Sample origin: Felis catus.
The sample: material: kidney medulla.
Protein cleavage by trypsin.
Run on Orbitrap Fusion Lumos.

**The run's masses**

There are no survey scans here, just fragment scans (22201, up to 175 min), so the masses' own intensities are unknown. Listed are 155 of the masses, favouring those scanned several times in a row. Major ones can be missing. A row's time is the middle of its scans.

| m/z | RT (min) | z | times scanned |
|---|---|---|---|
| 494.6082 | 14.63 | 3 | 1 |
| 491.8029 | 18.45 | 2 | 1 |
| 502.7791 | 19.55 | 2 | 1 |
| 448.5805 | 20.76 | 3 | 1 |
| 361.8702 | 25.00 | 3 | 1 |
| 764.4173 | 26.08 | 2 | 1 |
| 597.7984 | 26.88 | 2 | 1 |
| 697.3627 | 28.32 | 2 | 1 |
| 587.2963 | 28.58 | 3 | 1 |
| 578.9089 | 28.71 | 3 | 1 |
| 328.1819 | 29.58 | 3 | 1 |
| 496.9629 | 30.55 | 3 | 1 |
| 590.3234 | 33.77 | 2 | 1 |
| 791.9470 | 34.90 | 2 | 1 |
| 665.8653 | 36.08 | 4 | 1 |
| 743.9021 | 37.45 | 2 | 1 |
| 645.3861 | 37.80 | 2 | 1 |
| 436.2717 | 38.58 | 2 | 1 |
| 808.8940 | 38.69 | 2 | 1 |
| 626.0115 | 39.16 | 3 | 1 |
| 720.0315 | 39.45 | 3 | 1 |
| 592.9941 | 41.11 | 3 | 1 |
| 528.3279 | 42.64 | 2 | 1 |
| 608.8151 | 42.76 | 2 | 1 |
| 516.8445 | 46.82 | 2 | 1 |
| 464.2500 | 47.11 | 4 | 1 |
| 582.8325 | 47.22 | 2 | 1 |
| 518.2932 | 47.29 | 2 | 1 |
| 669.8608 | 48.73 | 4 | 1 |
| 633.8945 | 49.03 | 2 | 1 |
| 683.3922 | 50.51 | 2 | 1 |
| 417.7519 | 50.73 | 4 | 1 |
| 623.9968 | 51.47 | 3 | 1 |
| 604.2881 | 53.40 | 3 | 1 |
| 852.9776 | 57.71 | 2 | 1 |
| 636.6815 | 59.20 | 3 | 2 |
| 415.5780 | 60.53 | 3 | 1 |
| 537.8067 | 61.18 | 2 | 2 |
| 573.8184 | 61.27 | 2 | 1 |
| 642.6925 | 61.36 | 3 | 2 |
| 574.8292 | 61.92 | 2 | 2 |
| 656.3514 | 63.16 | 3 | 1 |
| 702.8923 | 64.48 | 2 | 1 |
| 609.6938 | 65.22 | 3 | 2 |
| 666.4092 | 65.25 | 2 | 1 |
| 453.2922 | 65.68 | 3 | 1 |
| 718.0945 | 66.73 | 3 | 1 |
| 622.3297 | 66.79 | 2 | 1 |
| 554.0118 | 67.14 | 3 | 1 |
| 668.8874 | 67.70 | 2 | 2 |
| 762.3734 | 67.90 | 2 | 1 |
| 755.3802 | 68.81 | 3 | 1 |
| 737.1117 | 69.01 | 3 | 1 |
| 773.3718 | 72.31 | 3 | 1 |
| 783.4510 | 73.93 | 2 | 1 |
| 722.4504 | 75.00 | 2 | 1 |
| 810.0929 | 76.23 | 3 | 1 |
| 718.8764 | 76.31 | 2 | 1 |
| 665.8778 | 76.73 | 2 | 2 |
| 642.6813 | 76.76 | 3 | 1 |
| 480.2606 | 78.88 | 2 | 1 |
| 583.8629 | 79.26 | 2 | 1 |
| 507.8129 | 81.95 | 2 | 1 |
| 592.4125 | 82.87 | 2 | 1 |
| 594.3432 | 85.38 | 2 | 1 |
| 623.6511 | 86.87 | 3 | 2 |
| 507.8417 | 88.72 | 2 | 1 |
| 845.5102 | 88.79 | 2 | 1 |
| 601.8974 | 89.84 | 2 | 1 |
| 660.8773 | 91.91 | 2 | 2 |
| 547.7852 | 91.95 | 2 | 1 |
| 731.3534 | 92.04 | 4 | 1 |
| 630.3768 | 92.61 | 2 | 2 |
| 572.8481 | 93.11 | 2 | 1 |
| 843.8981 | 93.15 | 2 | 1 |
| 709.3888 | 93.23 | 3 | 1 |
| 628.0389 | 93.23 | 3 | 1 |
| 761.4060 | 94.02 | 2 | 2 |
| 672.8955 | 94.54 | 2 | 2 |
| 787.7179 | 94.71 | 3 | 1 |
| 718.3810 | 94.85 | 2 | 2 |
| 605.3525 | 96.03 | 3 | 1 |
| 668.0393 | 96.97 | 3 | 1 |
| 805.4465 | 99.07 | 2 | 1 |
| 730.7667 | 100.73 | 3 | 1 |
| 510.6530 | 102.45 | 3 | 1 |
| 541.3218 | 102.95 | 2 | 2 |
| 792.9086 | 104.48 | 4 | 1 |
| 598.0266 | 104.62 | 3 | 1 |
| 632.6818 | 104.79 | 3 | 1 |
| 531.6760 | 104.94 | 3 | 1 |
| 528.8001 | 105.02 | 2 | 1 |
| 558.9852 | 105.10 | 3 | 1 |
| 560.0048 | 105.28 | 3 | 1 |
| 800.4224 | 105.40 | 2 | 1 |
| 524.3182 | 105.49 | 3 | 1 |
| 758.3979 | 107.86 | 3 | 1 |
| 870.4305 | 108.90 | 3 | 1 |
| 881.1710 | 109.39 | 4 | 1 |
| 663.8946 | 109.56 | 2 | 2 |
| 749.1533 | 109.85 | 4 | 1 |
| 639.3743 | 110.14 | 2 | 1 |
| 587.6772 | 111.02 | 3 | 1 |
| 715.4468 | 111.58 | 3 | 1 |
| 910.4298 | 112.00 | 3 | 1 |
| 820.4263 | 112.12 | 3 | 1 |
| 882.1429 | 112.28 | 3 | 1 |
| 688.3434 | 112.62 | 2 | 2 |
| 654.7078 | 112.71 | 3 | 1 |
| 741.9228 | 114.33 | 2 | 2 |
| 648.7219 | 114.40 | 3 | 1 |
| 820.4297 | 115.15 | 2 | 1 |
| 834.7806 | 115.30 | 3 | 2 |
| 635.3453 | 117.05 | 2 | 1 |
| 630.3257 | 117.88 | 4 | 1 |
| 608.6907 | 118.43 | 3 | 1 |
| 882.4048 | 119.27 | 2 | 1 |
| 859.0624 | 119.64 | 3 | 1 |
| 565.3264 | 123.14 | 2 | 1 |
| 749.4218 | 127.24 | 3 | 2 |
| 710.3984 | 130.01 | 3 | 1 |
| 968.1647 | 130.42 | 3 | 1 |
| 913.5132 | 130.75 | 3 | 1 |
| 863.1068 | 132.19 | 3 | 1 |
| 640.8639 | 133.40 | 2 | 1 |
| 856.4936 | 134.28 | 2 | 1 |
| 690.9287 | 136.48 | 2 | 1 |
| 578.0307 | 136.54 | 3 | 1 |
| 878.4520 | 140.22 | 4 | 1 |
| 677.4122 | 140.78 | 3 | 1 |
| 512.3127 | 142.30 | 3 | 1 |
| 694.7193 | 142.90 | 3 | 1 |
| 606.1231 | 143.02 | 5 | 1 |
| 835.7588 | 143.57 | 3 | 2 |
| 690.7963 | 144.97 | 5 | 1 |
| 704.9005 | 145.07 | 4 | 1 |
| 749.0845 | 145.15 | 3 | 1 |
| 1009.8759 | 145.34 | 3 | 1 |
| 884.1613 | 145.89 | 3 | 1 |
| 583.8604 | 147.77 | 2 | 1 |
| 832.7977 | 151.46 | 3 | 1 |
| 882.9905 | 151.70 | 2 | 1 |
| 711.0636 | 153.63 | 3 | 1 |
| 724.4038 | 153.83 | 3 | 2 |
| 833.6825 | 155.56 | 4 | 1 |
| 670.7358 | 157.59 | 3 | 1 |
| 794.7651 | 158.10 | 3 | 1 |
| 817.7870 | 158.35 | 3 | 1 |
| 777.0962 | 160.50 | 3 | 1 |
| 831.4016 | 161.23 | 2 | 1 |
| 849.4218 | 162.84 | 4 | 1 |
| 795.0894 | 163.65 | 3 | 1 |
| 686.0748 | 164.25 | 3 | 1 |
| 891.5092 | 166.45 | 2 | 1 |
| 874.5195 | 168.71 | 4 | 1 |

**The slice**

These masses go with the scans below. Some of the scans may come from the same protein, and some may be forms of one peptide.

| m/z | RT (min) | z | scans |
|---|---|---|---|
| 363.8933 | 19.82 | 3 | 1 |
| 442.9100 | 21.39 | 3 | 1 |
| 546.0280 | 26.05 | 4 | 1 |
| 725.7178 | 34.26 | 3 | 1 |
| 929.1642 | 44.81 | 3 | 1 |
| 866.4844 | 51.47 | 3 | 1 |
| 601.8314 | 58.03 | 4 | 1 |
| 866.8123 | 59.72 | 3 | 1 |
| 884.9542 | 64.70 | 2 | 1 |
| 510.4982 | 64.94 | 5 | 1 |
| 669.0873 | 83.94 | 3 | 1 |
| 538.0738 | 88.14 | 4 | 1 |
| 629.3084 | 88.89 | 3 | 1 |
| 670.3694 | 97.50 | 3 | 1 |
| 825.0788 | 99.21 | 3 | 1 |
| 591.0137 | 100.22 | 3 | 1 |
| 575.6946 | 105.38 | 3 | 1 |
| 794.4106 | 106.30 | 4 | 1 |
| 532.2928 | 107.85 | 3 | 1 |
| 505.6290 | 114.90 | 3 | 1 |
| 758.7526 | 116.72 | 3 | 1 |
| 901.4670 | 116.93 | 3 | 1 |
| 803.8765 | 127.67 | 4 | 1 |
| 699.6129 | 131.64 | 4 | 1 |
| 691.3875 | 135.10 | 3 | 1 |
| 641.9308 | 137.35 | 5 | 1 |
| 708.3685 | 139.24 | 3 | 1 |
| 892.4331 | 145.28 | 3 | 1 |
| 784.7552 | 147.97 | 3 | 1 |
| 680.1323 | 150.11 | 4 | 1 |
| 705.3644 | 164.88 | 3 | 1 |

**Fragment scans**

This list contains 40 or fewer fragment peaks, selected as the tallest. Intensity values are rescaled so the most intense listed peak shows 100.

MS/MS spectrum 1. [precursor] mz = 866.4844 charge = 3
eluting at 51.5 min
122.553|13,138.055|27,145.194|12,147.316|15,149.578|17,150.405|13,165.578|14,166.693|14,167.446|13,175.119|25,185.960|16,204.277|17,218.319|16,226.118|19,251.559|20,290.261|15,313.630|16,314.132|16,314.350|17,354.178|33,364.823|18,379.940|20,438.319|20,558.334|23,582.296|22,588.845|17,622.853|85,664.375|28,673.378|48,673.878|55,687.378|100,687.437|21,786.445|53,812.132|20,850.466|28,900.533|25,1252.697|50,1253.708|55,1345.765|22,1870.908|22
Fragment assignments: 175.119 is y1 | 226.118 is PQ internal | 354.178 is PQQ internal | 558.334 is b6++ | 622.853 is b7++ | 664.375 is b8-H2O++ | 673.378 is b8++ | 673.878 is b8++ isotope | 687.378 is y7 | 786.445 is y8 | 1252.697 is y12 | 1253.708 is y12 isotope
Candidates, best first: {"[TMT6plex]-K[TMT6plex]ANNTQETPQQLVPSVASAR": "highly likely"}

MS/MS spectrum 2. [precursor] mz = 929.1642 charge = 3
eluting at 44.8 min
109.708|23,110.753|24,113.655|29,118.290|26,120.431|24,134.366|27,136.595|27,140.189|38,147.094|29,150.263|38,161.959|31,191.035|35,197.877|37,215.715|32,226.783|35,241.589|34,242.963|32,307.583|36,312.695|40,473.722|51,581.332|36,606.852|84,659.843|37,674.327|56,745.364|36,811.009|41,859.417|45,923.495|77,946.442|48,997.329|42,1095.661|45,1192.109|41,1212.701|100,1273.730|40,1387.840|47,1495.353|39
Fragment assignments: 606.852 is y8++ | 674.327 is b4 | 745.364 is b5 | 859.417 is b6 | 923.495 is prec-NH3+++ | 946.442 is b7 | 1212.701 is y8
Candidates, best first: {"[TMT6plex]-NTNDANSC[Carbamidomethyl]QIIIPQNQVNRK[TMT6plex]": "highly likely"}

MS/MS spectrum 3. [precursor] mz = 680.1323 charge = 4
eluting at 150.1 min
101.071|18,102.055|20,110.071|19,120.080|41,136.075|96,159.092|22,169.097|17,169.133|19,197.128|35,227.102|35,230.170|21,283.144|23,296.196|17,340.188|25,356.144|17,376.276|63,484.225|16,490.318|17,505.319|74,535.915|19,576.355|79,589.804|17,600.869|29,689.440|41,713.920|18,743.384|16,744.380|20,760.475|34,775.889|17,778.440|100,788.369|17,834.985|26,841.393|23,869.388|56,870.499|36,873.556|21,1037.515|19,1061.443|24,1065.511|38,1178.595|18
Fragment assignments: 102.055 is immonium E | 159.092 is immonium W | 230.170 is whole tag | 296.196 is PVV internal | 356.144 is EEP internal | 376.276 is y1 | 505.319 is y2 | 576.355 is y3 | 589.804 is b10++ | 689.440 is y4 | 713.920 is y11++ | 760.475 is y5 | 841.393 is a7 | 869.388 is b7 | 873.556 is y6 | 1037.515 is a9 | 1065.511 is b9 | 1178.595 is b10
Candidates, best first: {"AWRDPNEPVLLEEPVVLALAEK[TMT6plex]": "highly likely"}

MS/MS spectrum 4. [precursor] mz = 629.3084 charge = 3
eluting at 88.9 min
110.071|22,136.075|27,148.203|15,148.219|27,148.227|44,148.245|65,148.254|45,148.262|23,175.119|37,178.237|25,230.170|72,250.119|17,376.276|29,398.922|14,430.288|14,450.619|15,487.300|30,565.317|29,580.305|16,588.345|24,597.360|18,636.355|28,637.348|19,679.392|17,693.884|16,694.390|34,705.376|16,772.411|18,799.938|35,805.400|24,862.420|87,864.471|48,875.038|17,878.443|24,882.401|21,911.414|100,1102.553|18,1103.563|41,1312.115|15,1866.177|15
Fragment assignments: 175.119 is y1 | 230.170 is whole tag | 487.300 is y5 | 565.317 is b3 | 588.345 is y6 | 636.355 is b4 | 805.400 is y8 | 862.420 is y9 | 911.414 is b6
Candidates, best first: {"[TMT6plex]-FTSAC[Carbamidomethyl]DLGGC[Carbamidomethyl]TGALAR": "almost certain"}

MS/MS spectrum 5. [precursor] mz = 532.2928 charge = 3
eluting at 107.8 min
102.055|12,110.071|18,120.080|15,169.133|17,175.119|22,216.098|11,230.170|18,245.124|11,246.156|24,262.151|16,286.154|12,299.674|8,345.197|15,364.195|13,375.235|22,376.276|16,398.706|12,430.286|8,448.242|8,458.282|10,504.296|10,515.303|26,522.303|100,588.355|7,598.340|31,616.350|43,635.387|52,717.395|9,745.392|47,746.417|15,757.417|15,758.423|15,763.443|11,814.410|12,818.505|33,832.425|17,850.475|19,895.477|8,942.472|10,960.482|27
Fragment assignments: 102.055 is immonium E | 120.080 is immonium F | 175.119 is y1 | 216.098 is SQ internal | 230.170 is whole tag | 245.124 is y2-NH3 | 262.151 is y2 | 345.197 is b1 | 375.235 is y3 | 430.286 is a2 | 458.282 is b2 | 504.296 is y4-H2O | 515.303 is b3 | 522.303 is y4 | 588.355 is a4 | 598.340 is b4-H2O | 616.350 is b4 | 635.387 is y5 | 717.395 is a5 | 745.392 is b5 | 746.417 is y6-NH3 | 763.443 is y6 | 814.410 is b6-H2O | 832.425 is b6 | 850.475 is y7 | 942.472 is b7-H2O | 960.482 is b7
Candidates, best first: {"[TMT6plex]-DLGTESQIFISR": "almost certain"}

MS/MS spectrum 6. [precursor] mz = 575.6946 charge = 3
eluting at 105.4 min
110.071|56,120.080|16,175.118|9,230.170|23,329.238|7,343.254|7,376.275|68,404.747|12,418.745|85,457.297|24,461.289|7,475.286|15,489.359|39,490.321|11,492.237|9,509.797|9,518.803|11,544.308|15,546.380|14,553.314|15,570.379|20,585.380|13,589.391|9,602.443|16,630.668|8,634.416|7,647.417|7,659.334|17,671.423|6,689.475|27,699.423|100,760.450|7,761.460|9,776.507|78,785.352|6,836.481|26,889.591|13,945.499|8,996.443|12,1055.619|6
Fragment assignments: 110.071 is immonium H | 230.170 is whole tag | 329.238 is b1 | 376.275 is y1 | 418.745 is b5++ | 457.297 is b2 | 475.286 is b6++ | 489.359 is y2 | 509.797 is b7-H2O++ | 518.803 is b7++ | 553.314 is b8-H2O++ | 570.379 is b3 | 602.443 is y3 | 671.423 is a4 | 689.475 is y4 | 699.423 is b4 | 776.507 is y5 | 836.481 is b5 | 889.591 is y6
Candidates, best first: {"[TMT6plex]-VQIEHISSLIK[TMT6plex]": "almost certain"}

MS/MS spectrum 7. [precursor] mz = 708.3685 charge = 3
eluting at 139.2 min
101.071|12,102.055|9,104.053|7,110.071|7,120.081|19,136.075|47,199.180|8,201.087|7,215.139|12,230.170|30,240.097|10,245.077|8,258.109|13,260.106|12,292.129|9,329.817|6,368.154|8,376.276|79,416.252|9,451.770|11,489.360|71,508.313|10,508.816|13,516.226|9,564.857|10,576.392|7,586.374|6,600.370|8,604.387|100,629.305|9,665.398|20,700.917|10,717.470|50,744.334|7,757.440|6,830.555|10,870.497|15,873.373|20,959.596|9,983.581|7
Fragment assignments: 101.071 is immonium Q | 102.055 is immonium E | 104.053 is immonium M | 136.075 is immonium Y | 230.170 is whole tag | 240.097 is QE-H2O internal | 245.077 is DE internal | 258.109 is QE internal | 260.106 is b2 | 292.129 is YQ internal | 376.276 is y1 | 489.360 is y2 | 516.226 is b4 | 586.374 is y3-H2O | 604.387 is y3 | 629.305 is b5 | 717.470 is y4 | 744.334 is b6 | 830.555 is y5 | 873.373 is b7 | 959.596 is y6
Candidates, best first: {"MQQQLDEYQELLDIK[TMT6plex]": "almost certain"}

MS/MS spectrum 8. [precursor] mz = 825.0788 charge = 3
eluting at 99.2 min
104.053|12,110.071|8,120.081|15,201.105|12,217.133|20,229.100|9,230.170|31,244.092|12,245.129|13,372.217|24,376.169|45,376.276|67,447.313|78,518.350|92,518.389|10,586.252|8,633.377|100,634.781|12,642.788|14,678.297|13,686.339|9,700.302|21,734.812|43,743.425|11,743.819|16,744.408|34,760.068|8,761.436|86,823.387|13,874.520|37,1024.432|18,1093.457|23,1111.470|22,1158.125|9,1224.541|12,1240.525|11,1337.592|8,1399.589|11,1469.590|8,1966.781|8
Fragment assignments: 104.053 is immonium M | 110.071 is immonium H | 120.081 is immonium F | 201.105 is a2 | 217.133 is PF-CO internal | 229.100 is b2 | 230.170 is whole tag | 244.092 is QD internal | 245.129 is PF internal | 372.217 is y5-H2O++ | 376.169 is b3 | 376.276 is y1 | 447.313 is y2 | 518.350 is y3 | 633.377 is y4 | 642.788 is b12++ | 686.339 is b6 | 700.302 is b13++ | 734.812 is b14-H2O++ | 743.425 is y5-H2O | 743.819 is b14++ | 744.408 is y5-NH3 | 761.436 is y5 | 823.387 is b7 | 874.520 is y6 | 1399.589 is b13 | 1469.590 is b14-NH3
Candidates, best first: {"MPFPVNHGTSSEDSLLQDAAK[TMT6plex]": "almost certain"}

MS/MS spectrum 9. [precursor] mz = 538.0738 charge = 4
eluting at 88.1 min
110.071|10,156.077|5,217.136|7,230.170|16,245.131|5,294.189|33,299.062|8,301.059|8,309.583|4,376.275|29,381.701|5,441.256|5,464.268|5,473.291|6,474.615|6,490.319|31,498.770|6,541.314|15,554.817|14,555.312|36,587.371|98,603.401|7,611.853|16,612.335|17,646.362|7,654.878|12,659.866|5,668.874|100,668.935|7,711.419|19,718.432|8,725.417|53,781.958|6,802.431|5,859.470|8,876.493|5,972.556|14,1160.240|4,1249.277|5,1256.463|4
Fragment assignments: 110.071 is immonium H | 230.170 is whole tag | 294.189 is y3++ | 376.275 is y1 | 473.291 is y2-NH3 | 490.319 is y2 | 555.312 is b8++ | 587.371 is y3 | 611.853 is b9++ | 659.866 is b10-H2O++ | 668.874 is b10++ | 725.417 is b11++ | 781.958 is b12++ | 859.470 is b6 | 972.556 is b7
Candidates, best first: {"LDSGK[TMT6plex]ELHINLIPNK[TMT6plex]": "almost certain"}

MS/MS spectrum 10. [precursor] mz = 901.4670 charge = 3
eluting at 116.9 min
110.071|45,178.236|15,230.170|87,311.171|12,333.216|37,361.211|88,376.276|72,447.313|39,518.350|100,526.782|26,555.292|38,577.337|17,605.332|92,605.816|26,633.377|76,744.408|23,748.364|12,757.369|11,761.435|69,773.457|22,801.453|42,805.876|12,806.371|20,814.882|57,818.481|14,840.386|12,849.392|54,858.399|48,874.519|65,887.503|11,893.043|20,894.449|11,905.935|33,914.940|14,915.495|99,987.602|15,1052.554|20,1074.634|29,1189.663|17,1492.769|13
Against scan 8, this peptide measures about 229.16 Da heavier. Recurring here: that scan's y1, y2, y3, y4, y5 and y6. Moved by the same mass, divided by the ion's charge: that scan's b3 to 605.332, b6 to 915.495, b7 to 1052.554, b12++ to 757.369, b13++ to 814.882.
Fragment assignments: 110.071 is immonium H | 230.170 is whole tag | 311.171 is PVN internal | 333.216 is a1 | 361.211 is b1 | 376.276 is y1 | 447.313 is y2 | 518.350 is y3 | 526.782 is b7++ | 555.292 is b8++ | 577.337 is a3 | 605.332 is b3 | 605.816 is b9++ | 633.377 is y4 | 744.408 is y5-NH3 | 748.364 is b12-H2O++ | 757.369 is b12++ | 761.435 is y5 | 773.457 is a5 | 801.453 is b5 | 805.876 is b13-H2O++ | 806.371 is b13-NH3++ | 814.882 is b13++ | 849.392 is b14-H2O++ | 858.399 is b14++ | 874.519 is y6 | 887.503 is a6 | 894.449 is y15++ | 905.935 is b15-H2O++ | 914.940 is b15++ | 915.495 is b6 | 987.602 is y7 | 1052.554 is b7 | 1074.634 is y8 | 1189.663 is y9 | 1492.769 is y12
Candidates, best first: {"[TMT6plex]-MPFPVNHGTSSEDSLLQDAAK[TMT6plex]": "almost certain"}

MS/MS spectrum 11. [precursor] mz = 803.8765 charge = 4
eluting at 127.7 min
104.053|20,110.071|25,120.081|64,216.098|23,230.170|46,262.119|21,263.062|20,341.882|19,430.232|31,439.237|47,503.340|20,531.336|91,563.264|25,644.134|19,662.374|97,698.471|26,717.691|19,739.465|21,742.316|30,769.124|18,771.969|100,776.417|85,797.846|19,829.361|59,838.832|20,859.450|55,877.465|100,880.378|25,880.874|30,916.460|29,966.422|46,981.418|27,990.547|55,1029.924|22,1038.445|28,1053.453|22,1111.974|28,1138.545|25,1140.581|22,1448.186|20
Fragment assignments: 104.053 is immonium M | 110.071 is immonium H | 120.081 is immonium F | 216.098 is NT internal | 230.170 is whole tag | 262.119 is FN internal | 503.340 is a3 | 531.336 is b3 | 563.264 is y4 | 662.374 is b4 | 742.316 is y12++ | 776.417 is b5 | 829.361 is y6 | 859.450 is b6-H2O | 877.465 is b6 | 880.378 is y14++ | 880.874 is y14++ isotope | 966.422 is y7 | 981.418 is y16++ | 990.547 is b7 | 1029.924 is y17-NH3++ | 1038.445 is y17++ | 1053.453 is y8 | 1111.974 is y18++
Candidates, best first: {"[TMT6plex]-STLMNTLFNTTFETEEASHHEEC[Carbamidomethyl]VR": "almost certain"}

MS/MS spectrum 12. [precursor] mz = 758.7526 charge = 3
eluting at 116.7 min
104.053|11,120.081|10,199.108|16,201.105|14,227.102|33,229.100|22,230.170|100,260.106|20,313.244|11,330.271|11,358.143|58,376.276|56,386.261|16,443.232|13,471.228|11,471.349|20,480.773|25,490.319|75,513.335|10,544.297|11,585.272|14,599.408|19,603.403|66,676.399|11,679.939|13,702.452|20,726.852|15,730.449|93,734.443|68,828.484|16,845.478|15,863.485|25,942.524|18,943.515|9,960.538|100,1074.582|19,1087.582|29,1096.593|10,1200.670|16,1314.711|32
Fragment assignments: 104.053 is immonium M | 199.108 is PE-CO internal | 201.105 is PM-CO internal | 227.102 is PE internal | 229.100 is PM internal | 230.170 is whole tag | 260.106 is b2 | 358.143 is PME internal | 376.276 is y1 | 471.228 is PMEI internal | 471.349 is LK[TMT6plex] internal | 480.773 is y6++ | 490.319 is y2 | 544.297 is b7++ | 585.272 is PMEIN internal | 599.408 is QLK[TMT6plex] internal | 603.403 is y3 | 702.452 is a4 | 730.449 is b4 | 734.443 is y4 | 845.478 is y5-H2O | 863.485 is y5 | 942.524 is y6-H2O | 943.515 is y6-NH3 | 960.538 is y6 | 1074.582 is y7 | 1087.582 is b7 | 1200.670 is b8 | 1314.711 is b9
Candidates, best first: {"MQLK[TMT6plex]PMEINPEMLNK[TMT6plex]": "almost certain"}

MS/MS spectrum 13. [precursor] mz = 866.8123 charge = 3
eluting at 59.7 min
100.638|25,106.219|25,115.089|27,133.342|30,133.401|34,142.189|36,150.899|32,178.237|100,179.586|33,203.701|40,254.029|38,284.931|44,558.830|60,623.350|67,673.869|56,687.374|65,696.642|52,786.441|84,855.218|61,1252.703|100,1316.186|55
Fragment assignments: 558.830 is b6++ | 623.350 is b7++ | 673.869 is b8++ | 687.374 is y7 | 786.441 is y8 | 1252.703 is y12
Candidates, best first: {"[TMT6plex]-K[TMT6plex]AN[Deamidated]NTQETPQQLVPSVASAR": "about even", "[TMT6plex]-K[TMT6plex]ANN[Deamidated]TQETPQQLVPSVASAR": "less likely", "[TMT6plex]-K[TMT6plex]ANNTQ[Deamidated]ETPQQLVPSVASAR": "less likely"}
Same sequence; the site is what is uncertain.

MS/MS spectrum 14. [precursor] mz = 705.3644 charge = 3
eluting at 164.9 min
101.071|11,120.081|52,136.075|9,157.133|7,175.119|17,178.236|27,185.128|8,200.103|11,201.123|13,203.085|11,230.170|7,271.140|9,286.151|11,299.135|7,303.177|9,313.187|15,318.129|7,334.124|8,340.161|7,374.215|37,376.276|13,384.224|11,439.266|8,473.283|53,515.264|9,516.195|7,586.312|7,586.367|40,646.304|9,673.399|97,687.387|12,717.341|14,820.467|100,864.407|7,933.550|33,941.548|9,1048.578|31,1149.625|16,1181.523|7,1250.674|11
Fragment assignments: 101.071 is immonium Q | 120.081 is immonium F | 157.133 is a2 | 175.119 is y1 | 185.128 is b2 | 200.103 is AQ internal | 201.123 is SL internal | 203.085 is AM internal | 271.140 is AQA internal | 286.151 is y2-NH3 | 303.177 is y2 | 313.187 is b3 | 318.129 is TTD internal | 334.124 is AMM internal | 374.215 is y3 | 384.224 is b4 | 473.283 is y4 | 515.264 is b5 | 586.367 is y5 | 646.304 is b6 | 673.399 is y6 | 717.341 is b7 | 820.467 is y7 | 864.407 is b8 | 933.550 is y8 | 1048.578 is y9 | 1149.625 is y10 | 1181.523 is b11 | 1250.674 is y11
Candidates, best first: {"LAQAMMAFTTDLFSLVAQR": "almost certain"}

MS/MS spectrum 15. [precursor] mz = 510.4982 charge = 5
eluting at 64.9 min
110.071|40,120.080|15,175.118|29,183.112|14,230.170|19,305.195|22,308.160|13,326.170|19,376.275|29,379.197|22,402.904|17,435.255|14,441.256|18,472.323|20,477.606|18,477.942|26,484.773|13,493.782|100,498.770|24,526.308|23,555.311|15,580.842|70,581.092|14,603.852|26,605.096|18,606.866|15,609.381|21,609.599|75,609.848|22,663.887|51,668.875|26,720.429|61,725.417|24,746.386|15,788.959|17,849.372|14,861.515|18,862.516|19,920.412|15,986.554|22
Compared with scan 9, the neutral mass is about 399.19 Da heavier. The peaks in common include scan 9's b8++, b10++ and b11++. Shifted by that mass, divided by the ion's charge: scan 9's y3 to 986.554 (y6 here), y3++ to 493.782 (y6++ here).
Fragment assignments: 110.071 is immonium H | 175.118 is y1 | 230.170 is whole tag | 484.773 is y6-H2O++ | 493.782 is y6++ | 526.308 is y11+++ | 555.311 is b8++ | 606.866 is y8++ | 663.887 is y9++ | 668.875 is b10++ | 720.429 is y10++ | 725.417 is b11++ | 788.959 is y11++ | 986.554 is y6
Candidates, best first: {"LDSGK[TMT6plex]ELHINLIPNK[TMT6plex]QDR": "highly likely"}

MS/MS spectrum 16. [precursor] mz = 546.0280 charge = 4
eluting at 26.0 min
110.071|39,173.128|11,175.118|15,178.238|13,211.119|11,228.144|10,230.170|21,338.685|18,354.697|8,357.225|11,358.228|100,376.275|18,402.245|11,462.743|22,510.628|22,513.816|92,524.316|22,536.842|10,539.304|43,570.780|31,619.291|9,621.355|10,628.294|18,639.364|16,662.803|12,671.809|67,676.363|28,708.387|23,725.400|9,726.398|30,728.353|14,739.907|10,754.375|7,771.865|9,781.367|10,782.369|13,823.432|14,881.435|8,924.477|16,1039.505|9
Fragment assignments: 110.071 is immonium H | 175.118 is y1 | 230.170 is whole tag | 338.685 is y5++ | 358.228 is b1 | 402.245 is y3 | 462.743 is y7++ | 539.304 is y4 | 570.780 is y9++ | 619.291 is y10-H2O++ | 621.355 is b4-H2O | 628.294 is y10++ | 639.364 is b4 | 662.803 is y11-H2O++ | 671.809 is y11++ | 676.363 is y5 | 708.387 is b5-H2O | 726.398 is b5 | 728.353 is y12++ | 771.865 is y13++ | 823.432 is y6 | 924.477 is y7 | 1039.505 is y8
Candidates, best first: {"[TMT6plex]-QPPSSLSDTDTFHHQVR": "almost certain"}

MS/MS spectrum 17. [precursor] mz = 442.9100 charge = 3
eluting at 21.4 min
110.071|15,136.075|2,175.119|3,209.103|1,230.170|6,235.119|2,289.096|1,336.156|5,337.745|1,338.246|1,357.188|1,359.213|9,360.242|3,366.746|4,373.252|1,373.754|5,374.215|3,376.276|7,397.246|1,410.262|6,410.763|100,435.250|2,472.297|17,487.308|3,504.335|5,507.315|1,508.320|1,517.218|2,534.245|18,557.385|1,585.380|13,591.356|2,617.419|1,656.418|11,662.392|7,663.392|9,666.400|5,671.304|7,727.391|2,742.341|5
Fragment assignments: 110.071 is immonium H | 175.119 is y1 | 230.170 is whole tag | 336.156 is y5++ | 357.188 is y3-NH3 | 359.213 is b1 | 374.215 is y3 | 397.246 is b5++ | 472.297 is b2 | 517.218 is y4-NH3 | 534.245 is y4 | 557.385 is a3 | 585.380 is b3 | 656.418 is b4 | 671.304 is y5 | 742.341 is y6
Candidates, best first: {"[TMT6plex]-ELIAHC[Carbamidomethyl]QAR": "almost certain"}

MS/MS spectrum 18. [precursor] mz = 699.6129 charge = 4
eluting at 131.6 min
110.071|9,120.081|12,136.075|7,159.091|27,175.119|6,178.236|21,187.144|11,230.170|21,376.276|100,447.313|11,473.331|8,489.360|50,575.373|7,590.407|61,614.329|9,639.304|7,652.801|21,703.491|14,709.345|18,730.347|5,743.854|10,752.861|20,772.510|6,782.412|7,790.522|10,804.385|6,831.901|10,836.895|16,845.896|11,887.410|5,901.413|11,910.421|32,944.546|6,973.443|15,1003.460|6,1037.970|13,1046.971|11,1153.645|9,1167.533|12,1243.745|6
Fragment assignments: 110.071 is immonium H | 120.081 is immonium F | 159.091 is immonium W | 230.170 is whole tag | 376.276 is y1 | 489.360 is y2 | 590.407 is y3 | 652.801 is b9++ | 703.491 is y4 | 709.345 is b10++ | 743.854 is b11-H2O++ | 752.861 is b11++ | 772.510 is y5-H2O | 790.522 is y5 | 836.895 is b12-H2O++ | 845.896 is b12++ | 901.413 is b13-H2O++ | 910.421 is b13++ | 1003.460 is b14++ | 1037.970 is b15-H2O++ | 1046.971 is b15++ | 1167.533 is b8
Candidates, best first: {"FTDDDK[TMT6plex]TDHLSWEWSLTIK[TMT6plex]": "almost certain"}

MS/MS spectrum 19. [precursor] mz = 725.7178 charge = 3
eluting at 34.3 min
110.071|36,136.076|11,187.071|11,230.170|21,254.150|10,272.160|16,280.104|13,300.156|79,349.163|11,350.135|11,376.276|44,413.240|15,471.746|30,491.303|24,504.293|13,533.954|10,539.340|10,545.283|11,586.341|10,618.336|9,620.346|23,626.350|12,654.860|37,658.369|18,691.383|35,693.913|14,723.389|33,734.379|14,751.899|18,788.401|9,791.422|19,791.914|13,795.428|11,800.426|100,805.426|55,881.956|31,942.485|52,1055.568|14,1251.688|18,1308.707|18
Fragment assignments: 110.071 is immonium H | 136.076 is immonium Y | 187.071 is b2 | 230.170 is whole tag | 254.150 is GPV internal | 272.160 is a3 | 300.156 is b3 | 349.163 is PGHG internal | 376.276 is y1 | 413.240 is b4 | 471.746 is y6++ | 491.303 is y2 | 545.283 is PGHGPV internal | 620.346 is y3 | 626.350 is y9++ | 654.860 is y10++ | 691.383 is y4 | 723.389 is y11++ | 734.379 is b14-NH3++ | 751.899 is y12++ | 788.401 is y5-NH3 | 791.422 is y13-H2O++ | 791.914 is y13-NH3++ | 800.426 is y13++ | 805.426 is y5 | 881.956 is y14++ | 942.485 is y6 | 1055.568 is y7 | 1251.688 is y9 | 1308.707 is y10
Candidates, best first: {"ADIIYPGHGPVIHNAEDK[TMT6plex]": "almost certain"}

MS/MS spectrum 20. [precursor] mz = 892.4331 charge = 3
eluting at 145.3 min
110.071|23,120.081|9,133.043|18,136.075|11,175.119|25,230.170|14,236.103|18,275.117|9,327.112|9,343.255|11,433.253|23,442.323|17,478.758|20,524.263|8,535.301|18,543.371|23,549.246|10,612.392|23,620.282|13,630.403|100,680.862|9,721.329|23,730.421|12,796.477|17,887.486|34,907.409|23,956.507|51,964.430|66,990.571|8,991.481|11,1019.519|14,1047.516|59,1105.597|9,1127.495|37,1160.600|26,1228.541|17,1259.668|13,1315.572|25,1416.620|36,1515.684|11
Fragment assignments: 133.043 is immonium C(cam) | 136.075 is immonium Y | 175.119 is y1 | 230.170 is whole tag | 343.255 is b1 | 442.323 is b2 | 543.371 is b3 | 549.246 is y4 | 612.392 is b4-H2O | 620.282 is y5 | 630.403 is b4 | 721.329 is y6 | 887.486 is b6 | 907.409 is y7 | 964.430 is y8 | 1019.519 is a7 | 1047.516 is b7 | 1127.495 is y9 | 1160.600 is b8 | 1228.541 is y10 | 1259.668 is b9 | 1315.572 is y11 | 1416.620 is y12 | 1515.684 is y13
Candidates, best first: {"[TMT6plex]-LVTSPC[Carbamidomethyl]C[Carbamidomethyl]IVTSTYGWTANMER": "almost certain"}

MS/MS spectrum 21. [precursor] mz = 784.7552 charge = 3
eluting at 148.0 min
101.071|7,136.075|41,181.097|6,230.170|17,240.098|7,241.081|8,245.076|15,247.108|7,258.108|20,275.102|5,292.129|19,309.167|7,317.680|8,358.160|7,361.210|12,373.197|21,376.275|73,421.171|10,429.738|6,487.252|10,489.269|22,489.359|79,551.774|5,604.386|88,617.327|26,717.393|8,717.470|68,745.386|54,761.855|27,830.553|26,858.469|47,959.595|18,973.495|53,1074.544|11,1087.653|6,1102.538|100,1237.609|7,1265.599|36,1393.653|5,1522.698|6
Against scan 7, the neutral mass is about 229.16 Da heavier. Shared peaks include that scan's y1, y2, y3, y4, y5 and y6. Shifted by that mass: scan 7's b2 to 489.269, b4 to 745.386, b5 to 858.469, b6 to 973.495, b7 to 1102.538.
Fragment assignments: 101.071 is immonium Q | 136.075 is immonium Y | 230.170 is whole tag | 240.098 is QE-H2O internal | 245.076 is DE internal | 258.108 is QE internal | 292.129 is YQ internal | 358.160 is LDE internal | 361.210 is b1 | 376.275 is y1 | 421.171 is EYQ internal | 489.269 is b2 | 489.359 is y2 | 604.386 is y3 | 617.327 is b3 | 717.393 is a4 | 717.470 is y4 | 745.386 is b4 | 830.553 is y5 | 858.469 is b5 | 959.595 is y6 | 973.495 is b6 | 1074.544 is a7 | 1087.653 is y7 | 1102.538 is b7 | 1237.609 is a8 | 1265.599 is b8 | 1393.653 is b9 | 1522.698 is b10
Candidates, best first: {"[TMT6plex]-MQQQLDEYQELLDIK[TMT6plex]": "almost certain"}

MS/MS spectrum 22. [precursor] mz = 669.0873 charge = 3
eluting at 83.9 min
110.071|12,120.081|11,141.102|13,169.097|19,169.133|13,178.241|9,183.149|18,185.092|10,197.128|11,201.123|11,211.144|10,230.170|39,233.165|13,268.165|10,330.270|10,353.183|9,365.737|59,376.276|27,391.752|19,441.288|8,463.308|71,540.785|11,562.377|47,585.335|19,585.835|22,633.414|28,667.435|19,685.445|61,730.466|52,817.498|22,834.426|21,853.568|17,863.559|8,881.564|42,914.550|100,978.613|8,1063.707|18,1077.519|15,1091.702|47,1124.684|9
Fragment assignments: 141.102 is PA-CO internal | 169.097 is PA internal | 169.133 is PV-CO internal | 183.149 is PI-CO internal | 185.092 is PS internal | 197.128 is PV internal | 201.123 is a2 | 211.144 is PI internal | 230.170 is whole tag | 268.165 is PAV internal | 353.183 is PSPA internal | 365.737 is y5++ | 376.276 is y1 | 391.752 is b5++ | 441.288 is b6++ | 463.308 is y2 | 562.377 is y3 | 633.414 is y4 | 667.435 is b4-H2O | 685.445 is b4 | 730.466 is y5 | 817.498 is y6 | 853.568 is a6 | 863.559 is b6-H2O | 881.564 is b6 | 914.550 is y7 | 978.613 is b7 | 1063.707 is a8 | 1091.702 is b8 | 1124.684 is y9
Candidates, best first: {"EVVK[TMT6plex]PVPIPSPAVSK[TMT6plex]": "almost certain"}

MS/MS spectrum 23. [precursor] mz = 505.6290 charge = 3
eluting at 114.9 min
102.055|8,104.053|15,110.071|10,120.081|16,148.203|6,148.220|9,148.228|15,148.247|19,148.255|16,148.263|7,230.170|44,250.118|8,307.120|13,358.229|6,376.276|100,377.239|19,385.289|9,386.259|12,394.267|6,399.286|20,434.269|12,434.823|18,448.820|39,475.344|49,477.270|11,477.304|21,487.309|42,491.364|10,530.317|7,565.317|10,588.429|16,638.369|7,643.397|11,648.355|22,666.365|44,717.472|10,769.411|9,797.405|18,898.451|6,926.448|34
Fragment assignments: 102.055 is immonium E | 104.053 is immonium M | 120.081 is immonium F | 230.170 is whole tag | 376.276 is y1 | 475.344 is y2 | 565.317 is b3 | 588.429 is y3 | 638.369 is a4 | 648.355 is b4-H2O | 666.365 is b4 | 717.472 is y4 | 769.411 is a5 | 797.405 is b5 | 898.451 is a6 | 926.448 is b6
Candidates, best first: {"[TMT6plex]-SFTTMELVK[TMT6plex] selected as M+1": "almost certain"}

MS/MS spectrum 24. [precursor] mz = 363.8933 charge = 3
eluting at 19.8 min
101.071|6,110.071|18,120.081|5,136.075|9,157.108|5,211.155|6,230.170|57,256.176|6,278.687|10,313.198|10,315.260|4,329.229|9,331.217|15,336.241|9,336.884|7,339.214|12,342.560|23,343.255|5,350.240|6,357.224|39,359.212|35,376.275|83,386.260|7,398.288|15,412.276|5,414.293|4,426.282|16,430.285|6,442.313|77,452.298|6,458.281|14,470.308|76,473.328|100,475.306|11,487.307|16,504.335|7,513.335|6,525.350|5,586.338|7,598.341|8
Fragment assignments: 120.081 is b2-NH3++ | 230.170 is whole tag | 256.176 is b2 | 329.229 is a3 | 339.214 is b3-H2O | 342.560 is prec-CH4SO+++ | 357.224 is b3 | 376.275 is y1 | 442.313 is a4 | 452.298 is b4-H2O | 458.281 is y6-H2O++ | 470.308 is b4 | 473.328 is y2
Candidates, best first: {"RVTIM[Oxidation]PK[TMT6plex]": "almost certain"}

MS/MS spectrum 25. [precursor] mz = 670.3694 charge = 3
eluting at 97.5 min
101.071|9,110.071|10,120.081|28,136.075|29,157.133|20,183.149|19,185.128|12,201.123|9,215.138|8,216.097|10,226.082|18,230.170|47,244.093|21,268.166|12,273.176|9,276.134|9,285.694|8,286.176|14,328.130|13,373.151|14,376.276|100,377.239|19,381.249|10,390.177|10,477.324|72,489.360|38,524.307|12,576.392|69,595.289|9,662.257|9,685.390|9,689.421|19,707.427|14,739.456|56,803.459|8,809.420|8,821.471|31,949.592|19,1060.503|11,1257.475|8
Fragment assignments: 101.071 is immonium Q | 136.075 is immonium Y | 157.133 is a2 | 185.128 is b2 | 201.123 is VT internal | 215.138 is IT internal | 216.097 is SQ internal | 230.170 is whole tag | 268.166 is b3-H2O | 286.176 is b3 | 376.276 is y1 | 381.249 is b4-H2O | 477.324 is y2 | 576.392 is y3 | 685.390 is b7 | 739.456 is y4 | 949.592 is y6 | 1060.503 is b10
Candidates, best first: {"AITIASQTNC[Carbamidomethyl]PLYVTK[TMT6plex]": "almost certain"}

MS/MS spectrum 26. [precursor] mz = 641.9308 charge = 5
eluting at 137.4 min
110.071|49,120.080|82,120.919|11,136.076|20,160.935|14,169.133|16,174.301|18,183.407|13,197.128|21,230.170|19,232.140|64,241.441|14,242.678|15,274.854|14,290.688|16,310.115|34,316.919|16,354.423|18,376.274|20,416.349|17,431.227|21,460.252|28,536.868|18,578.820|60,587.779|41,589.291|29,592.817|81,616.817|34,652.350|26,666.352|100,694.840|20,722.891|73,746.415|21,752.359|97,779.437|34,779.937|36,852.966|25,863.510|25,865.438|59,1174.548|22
Fragment assignments: 110.071 is immonium H | 120.080 is immonium F | 136.076 is immonium Y | 230.170 is whole tag | 232.140 is y2 | 310.115 is DGH internal | 460.252 is y4 | 587.779 is y10++ | 589.291 is y5 | 592.817 is b8++ | 666.352 is b9++ | 722.891 is b10++ | 752.359 is y6 | 779.437 is b11++ | 779.937 is b11++ isotope | 852.966 is b12++ | 865.438 is y7 | 1174.548 is y10
Candidates, best first: {"VDDK[TMT6plex]VNFHFILFNNVDGHLYELDGR": "highly likely"}

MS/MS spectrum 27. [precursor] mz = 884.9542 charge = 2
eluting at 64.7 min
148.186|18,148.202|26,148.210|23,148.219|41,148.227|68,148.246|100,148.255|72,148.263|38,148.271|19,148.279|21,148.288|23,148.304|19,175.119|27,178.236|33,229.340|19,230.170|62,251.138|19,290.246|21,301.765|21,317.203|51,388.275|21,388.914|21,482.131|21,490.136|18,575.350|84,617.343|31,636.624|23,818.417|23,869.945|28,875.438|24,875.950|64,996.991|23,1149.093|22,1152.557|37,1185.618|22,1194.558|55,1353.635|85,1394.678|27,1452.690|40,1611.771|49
Fragment assignments: 175.119 is y1 | 230.170 is whole tag | 317.203 is b1 | 388.275 is a2 | 575.350 is y5 | 617.343 is b5 | 818.417 is b8 | 875.438 is b9 | 875.950 is prec-H2O++ | 1152.557 is y12 | 1194.558 is b12 | 1353.635 is y15 | 1394.678 is b14 | 1452.690 is y16
Candidates, best first: {"[TMT6plex]-SVGGSGGSGFGDSLVTR": "almost certain"}

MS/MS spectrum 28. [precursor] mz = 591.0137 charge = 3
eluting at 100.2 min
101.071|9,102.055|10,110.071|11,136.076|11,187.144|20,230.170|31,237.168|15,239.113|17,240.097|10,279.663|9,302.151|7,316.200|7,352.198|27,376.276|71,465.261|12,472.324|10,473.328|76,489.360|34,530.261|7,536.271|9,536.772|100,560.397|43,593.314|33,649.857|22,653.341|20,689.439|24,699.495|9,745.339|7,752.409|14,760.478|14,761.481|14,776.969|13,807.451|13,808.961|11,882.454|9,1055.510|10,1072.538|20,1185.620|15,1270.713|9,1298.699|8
Fragment assignments: 230.170 is whole tag | 237.168 is y2++ | 279.663 is b3++ | 376.276 is y1 | 473.328 is y2 | 536.772 is b7++ | 593.314 is b8++ | 649.857 is b9++ | 699.495 is y4 | 1055.510 is b7-NH3 | 1072.538 is b7 | 1185.620 is b8 | 1270.713 is a9 | 1298.699 is b9
Candidates, best first: {"[TMT6plex]-GRDWNVDLIPK[TMT6plex]": "almost certain"}

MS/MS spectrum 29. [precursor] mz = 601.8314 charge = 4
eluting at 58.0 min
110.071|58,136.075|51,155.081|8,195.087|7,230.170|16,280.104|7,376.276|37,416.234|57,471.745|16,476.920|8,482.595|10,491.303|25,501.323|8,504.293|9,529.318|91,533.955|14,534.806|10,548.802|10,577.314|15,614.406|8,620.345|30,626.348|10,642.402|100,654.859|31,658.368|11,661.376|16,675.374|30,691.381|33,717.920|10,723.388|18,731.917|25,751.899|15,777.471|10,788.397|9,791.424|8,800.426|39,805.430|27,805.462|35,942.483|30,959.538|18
Compared with scan 19, the neutral mass is about 229.16 Da heavier. Shared peaks include that scan's y5, y6, y6++, y9++, y10++, y11++, y12++ and y13++. Moved by the same mass: that scan's b2 to 416.234, b3 to 529.318, b4 to 642.402.
Fragment assignments: 110.071 is immonium H | 136.075 is immonium Y | 155.081 is PG internal | 195.087 is GH internal | 230.170 is whole tag | 376.276 is y1 | 416.234 is b2 | 471.745 is y6++ | 482.595 is y11+++ | 491.303 is y2 | 501.323 is a3 | 529.318 is b3 | 533.955 is y13+++ | 548.802 is b8++ | 577.314 is b9++ | 614.406 is a4 | 620.345 is y3 | 626.348 is y9++ | 642.402 is b4 | 654.859 is y10++ | 675.374 is b11++ | 691.381 is y4 | 723.388 is y11++ | 731.917 is b12++ | 751.899 is y12++ | 777.471 is a5 | 788.397 is y5-NH3 | 791.424 is y13-H2O++ | 800.426 is y13++ | 805.430 is y5 | 805.462 is b5 | 942.483 is y6 | 959.538 is b7
Candidates, best first: {"[TMT6plex]-ADIIYPGHGPVIHNAEDK[TMT6plex]": "almost certain"}

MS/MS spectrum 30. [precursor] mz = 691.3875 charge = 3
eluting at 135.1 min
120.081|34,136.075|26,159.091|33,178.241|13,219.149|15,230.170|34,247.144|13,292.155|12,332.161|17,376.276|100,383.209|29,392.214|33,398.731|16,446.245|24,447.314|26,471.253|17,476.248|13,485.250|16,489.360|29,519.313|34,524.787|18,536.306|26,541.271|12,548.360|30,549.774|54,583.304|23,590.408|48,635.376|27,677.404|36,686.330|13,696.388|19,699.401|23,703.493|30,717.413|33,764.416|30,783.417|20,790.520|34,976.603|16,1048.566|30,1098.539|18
Fragment assignments: 120.081 is immonium F | 136.075 is immonium Y | 230.170 is whole tag | 332.161 is PYA internal | 376.276 is y1 | 447.314 is y2 | 519.313 is b3 | 548.360 is y3 | 677.404 is y4 | 699.401 is b5-H2O | 717.413 is b5 | 1048.566 is b8
Candidates, best first: {"[TMT6plex]-AAFPTPYAYAIETAK[TMT6plex]": "almost certain"}
Probably mixed in: [TMT6plex]-TDHLSWEWSLTIK[TMT6plex]/3 at m/z 692.05, with 446.245 is b2 | 489.360 is y2 | 583.304 is b3 | 590.408 is y3 | 696.388 is b4 | 703.493 is y4 | 783.417 is b5 | 790.520 is y5 | 976.603 is y6 | 1098.539 is b7

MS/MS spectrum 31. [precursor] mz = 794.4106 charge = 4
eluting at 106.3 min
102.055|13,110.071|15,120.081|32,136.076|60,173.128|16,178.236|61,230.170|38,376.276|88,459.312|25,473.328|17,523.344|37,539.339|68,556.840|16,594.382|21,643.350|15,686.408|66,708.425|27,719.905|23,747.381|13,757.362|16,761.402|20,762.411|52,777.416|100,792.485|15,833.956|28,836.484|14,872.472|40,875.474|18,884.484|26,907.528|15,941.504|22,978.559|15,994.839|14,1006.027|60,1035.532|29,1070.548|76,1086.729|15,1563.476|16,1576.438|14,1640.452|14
Fragment assignments: 102.055 is immonium E | 120.081 is immonium F | 136.076 is immonium Y | 230.170 is whole tag | 376.276 is y1 | 459.312 is b2 | 539.339 is y2 | 556.840 is b7++ | 686.408 is y3 | 719.905 is b10++ | 777.416 is b11++ | 833.956 is b12++ | 872.472 is y5 | 875.474 is b13-H2O++ | 884.484 is b13++ | 941.504 is b14++ | 1006.027 is b15++ | 1035.532 is y6 | 1070.548 is b16++
Candidates, best first: {"TK[TMT6plex]PIWTRNPDDITNEEYGEFYK[TMT6plex]": "almost certain"}

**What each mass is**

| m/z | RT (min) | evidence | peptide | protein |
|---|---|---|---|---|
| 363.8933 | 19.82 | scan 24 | RVTIM[Oxidation]PK[TMT6plex] | Core Histone H2A/H2B/H3 domain-containing protein (A0ABI7YTW4) |
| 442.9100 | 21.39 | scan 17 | [TMT6plex]-ELIAHC[Carbamidomethyl]QAR | AKR1A1 |
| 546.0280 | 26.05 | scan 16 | [TMT6plex]-QPPSSLSDTDTFHHQVR | EMD |
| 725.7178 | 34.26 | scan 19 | ADIIYPGHGPVIHNAEDK[TMT6plex] | LACTB2 |
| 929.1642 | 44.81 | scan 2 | [TMT6plex]-NTNDANSC[Carbamidomethyl]QIIIPQNQVNRK[TMT6plex] | GDI2 |
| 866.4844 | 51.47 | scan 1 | [TMT6plex]-K[TMT6plex]ANNTQETPQQLVPSVASAR | PDLIM5 |
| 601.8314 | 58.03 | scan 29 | [TMT6plex]-ADIIYPGHGPVIHNAEDK[TMT6plex] | LACTB2 |
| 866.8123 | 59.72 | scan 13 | [TMT6plex]-K[TMT6plex]AN[Deamidated]NTQETPQQLVPSVASAR (site uncertain) | PDLIM5 |
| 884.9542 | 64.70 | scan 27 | [TMT6plex]-SVGGSGGSGFGDSLVTR | LMNA |
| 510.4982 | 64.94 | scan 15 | LDSGK[TMT6plex]ELHINLIPNK[TMT6plex]QDR | HSP90AA1 |
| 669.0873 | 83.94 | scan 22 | EVVK[TMT6plex]PVPIPSPAVSK[TMT6plex] | PDLIM5 |
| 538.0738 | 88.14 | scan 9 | LDSGK[TMT6plex]ELHINLIPNK[TMT6plex] | HSP90AA1 |
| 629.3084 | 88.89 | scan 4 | [TMT6plex]-FTSAC[Carbamidomethyl]DLGGC[Carbamidomethyl]TGALAR | ASMTL |
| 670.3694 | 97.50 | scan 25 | AITIASQTNC[Carbamidomethyl]PLYVTK[TMT6plex] | DPYSL3 |
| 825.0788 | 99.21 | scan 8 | MPFPVNHGTSSEDSLLQDAAK[TMT6plex] | UCHL1 |
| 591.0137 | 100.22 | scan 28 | [TMT6plex]-GRDWNVDLIPK[TMT6plex] | GDI2 |
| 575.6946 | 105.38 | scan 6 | [TMT6plex]-VQIEHISSLIK[TMT6plex] | PSMD11 |
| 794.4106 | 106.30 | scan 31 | TK[TMT6plex]PIWTRNPDDITNEEYGEFYK[TMT6plex] | HSP90AA1 |
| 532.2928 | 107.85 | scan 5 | [TMT6plex]-DLGTESQIFISR | GDI2 |
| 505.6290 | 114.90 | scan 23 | [TMT6plex]-SFTTMELVK[TMT6plex] selected as M+1 | LACTB2 |
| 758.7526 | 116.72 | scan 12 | MQLK[TMT6plex]PMEINPEMLNK[TMT6plex] | UCHL1 |
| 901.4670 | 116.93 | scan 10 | [TMT6plex]-MPFPVNHGTSSEDSLLQDAAK[TMT6plex] | UCHL1 |
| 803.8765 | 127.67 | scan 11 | [TMT6plex]-STLMNTLFNTTFETEEASHHEEC[Carbamidomethyl]VR | SEPTIN8 |
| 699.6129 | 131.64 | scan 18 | FTDDDK[TMT6plex]TDHLSWEWSLTIK[TMT6plex] | ARHGDIA |
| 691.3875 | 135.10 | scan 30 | [TMT6plex]-AAFPTPYAYAIETAK[TMT6plex] | ASMTL |
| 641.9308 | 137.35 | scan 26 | VDDK[TMT6plex]VNFHFILFNNVDGHLYELDGR | UCHL1 |
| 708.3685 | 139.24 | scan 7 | MQQQLDEYQELLDIK[TMT6plex] | LMNA |
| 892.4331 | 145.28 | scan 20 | [TMT6plex]-LVTSPC[Carbamidomethyl]C[Carbamidomethyl]IVTSTYGWTANMER | HSP90AA1 |
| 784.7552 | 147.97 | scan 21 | [TMT6plex]-MQQQLDEYQELLDIK[TMT6plex] | LMNA |
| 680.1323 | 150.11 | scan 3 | AWRDPNEPVLLEEPVVLALAEK[TMT6plex] | AKR1A1 |
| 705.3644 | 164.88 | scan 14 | LAQAMMAFTTDLFSLVAQR | SERPINF2 |

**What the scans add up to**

- Scans 1, 13 and 22: 2 peptides of PDZ and LIM domain 5 (PDLIM5, A0ABI7XXG6). These scans cover residues 102-116 and 311-330 of its 634 residues.
- Scans 2, 5 and 28: 3 peptides of Rab GDP dissociation inhibitor (GDI2, A0ABI7Y7N5). These scans cover residues 69-79, 310-329 and 391-402 of its 445 residues.
- Scans 3 and 17: 2 peptides of Aldo-keto reductase family 1 member A1 (AKR1A1, A0ABI8A0B5). These scans cover residues 195-203 and 219-240 of its 325 residues.
- Scans 4 and 30: 2 peptides of Acetylserotonin O-methyltransferase like (ASMTL, A0ABI7VV65). These scans cover residues 49-63 and 440-455 of its 611 residues.
- Scans 7, 21 and 27: 2 peptides of Lamin A/C (LMNA, A0ABI7X8D9). These scans cover residues 301-315 and 577-593 of its 613 residues.
- Scans 8, 10, 12 and 26: 3 peptides of Ubiquitin carboxyl-terminal hydrolase (UCHL1, A0ABI7ZPN9). These scans cover residues 125-139 and 278-323 of its 347 residues.
- Scans 9, 15, 20 and 31: 4 peptides of Heat shock protein 90 alpha family class A member 1 (HSP90AA1, A0ABI7XXT9). These scans cover residues 125-142, 349-370 and 648-668 of its 788 residues.
- Scans 19, 23 and 29: 2 peptides of Endoribonuclease LACTB2 (LACTB2, A0ABI7W6Y1). These scans cover residues 192-209 and 235-243 of its 288 residues.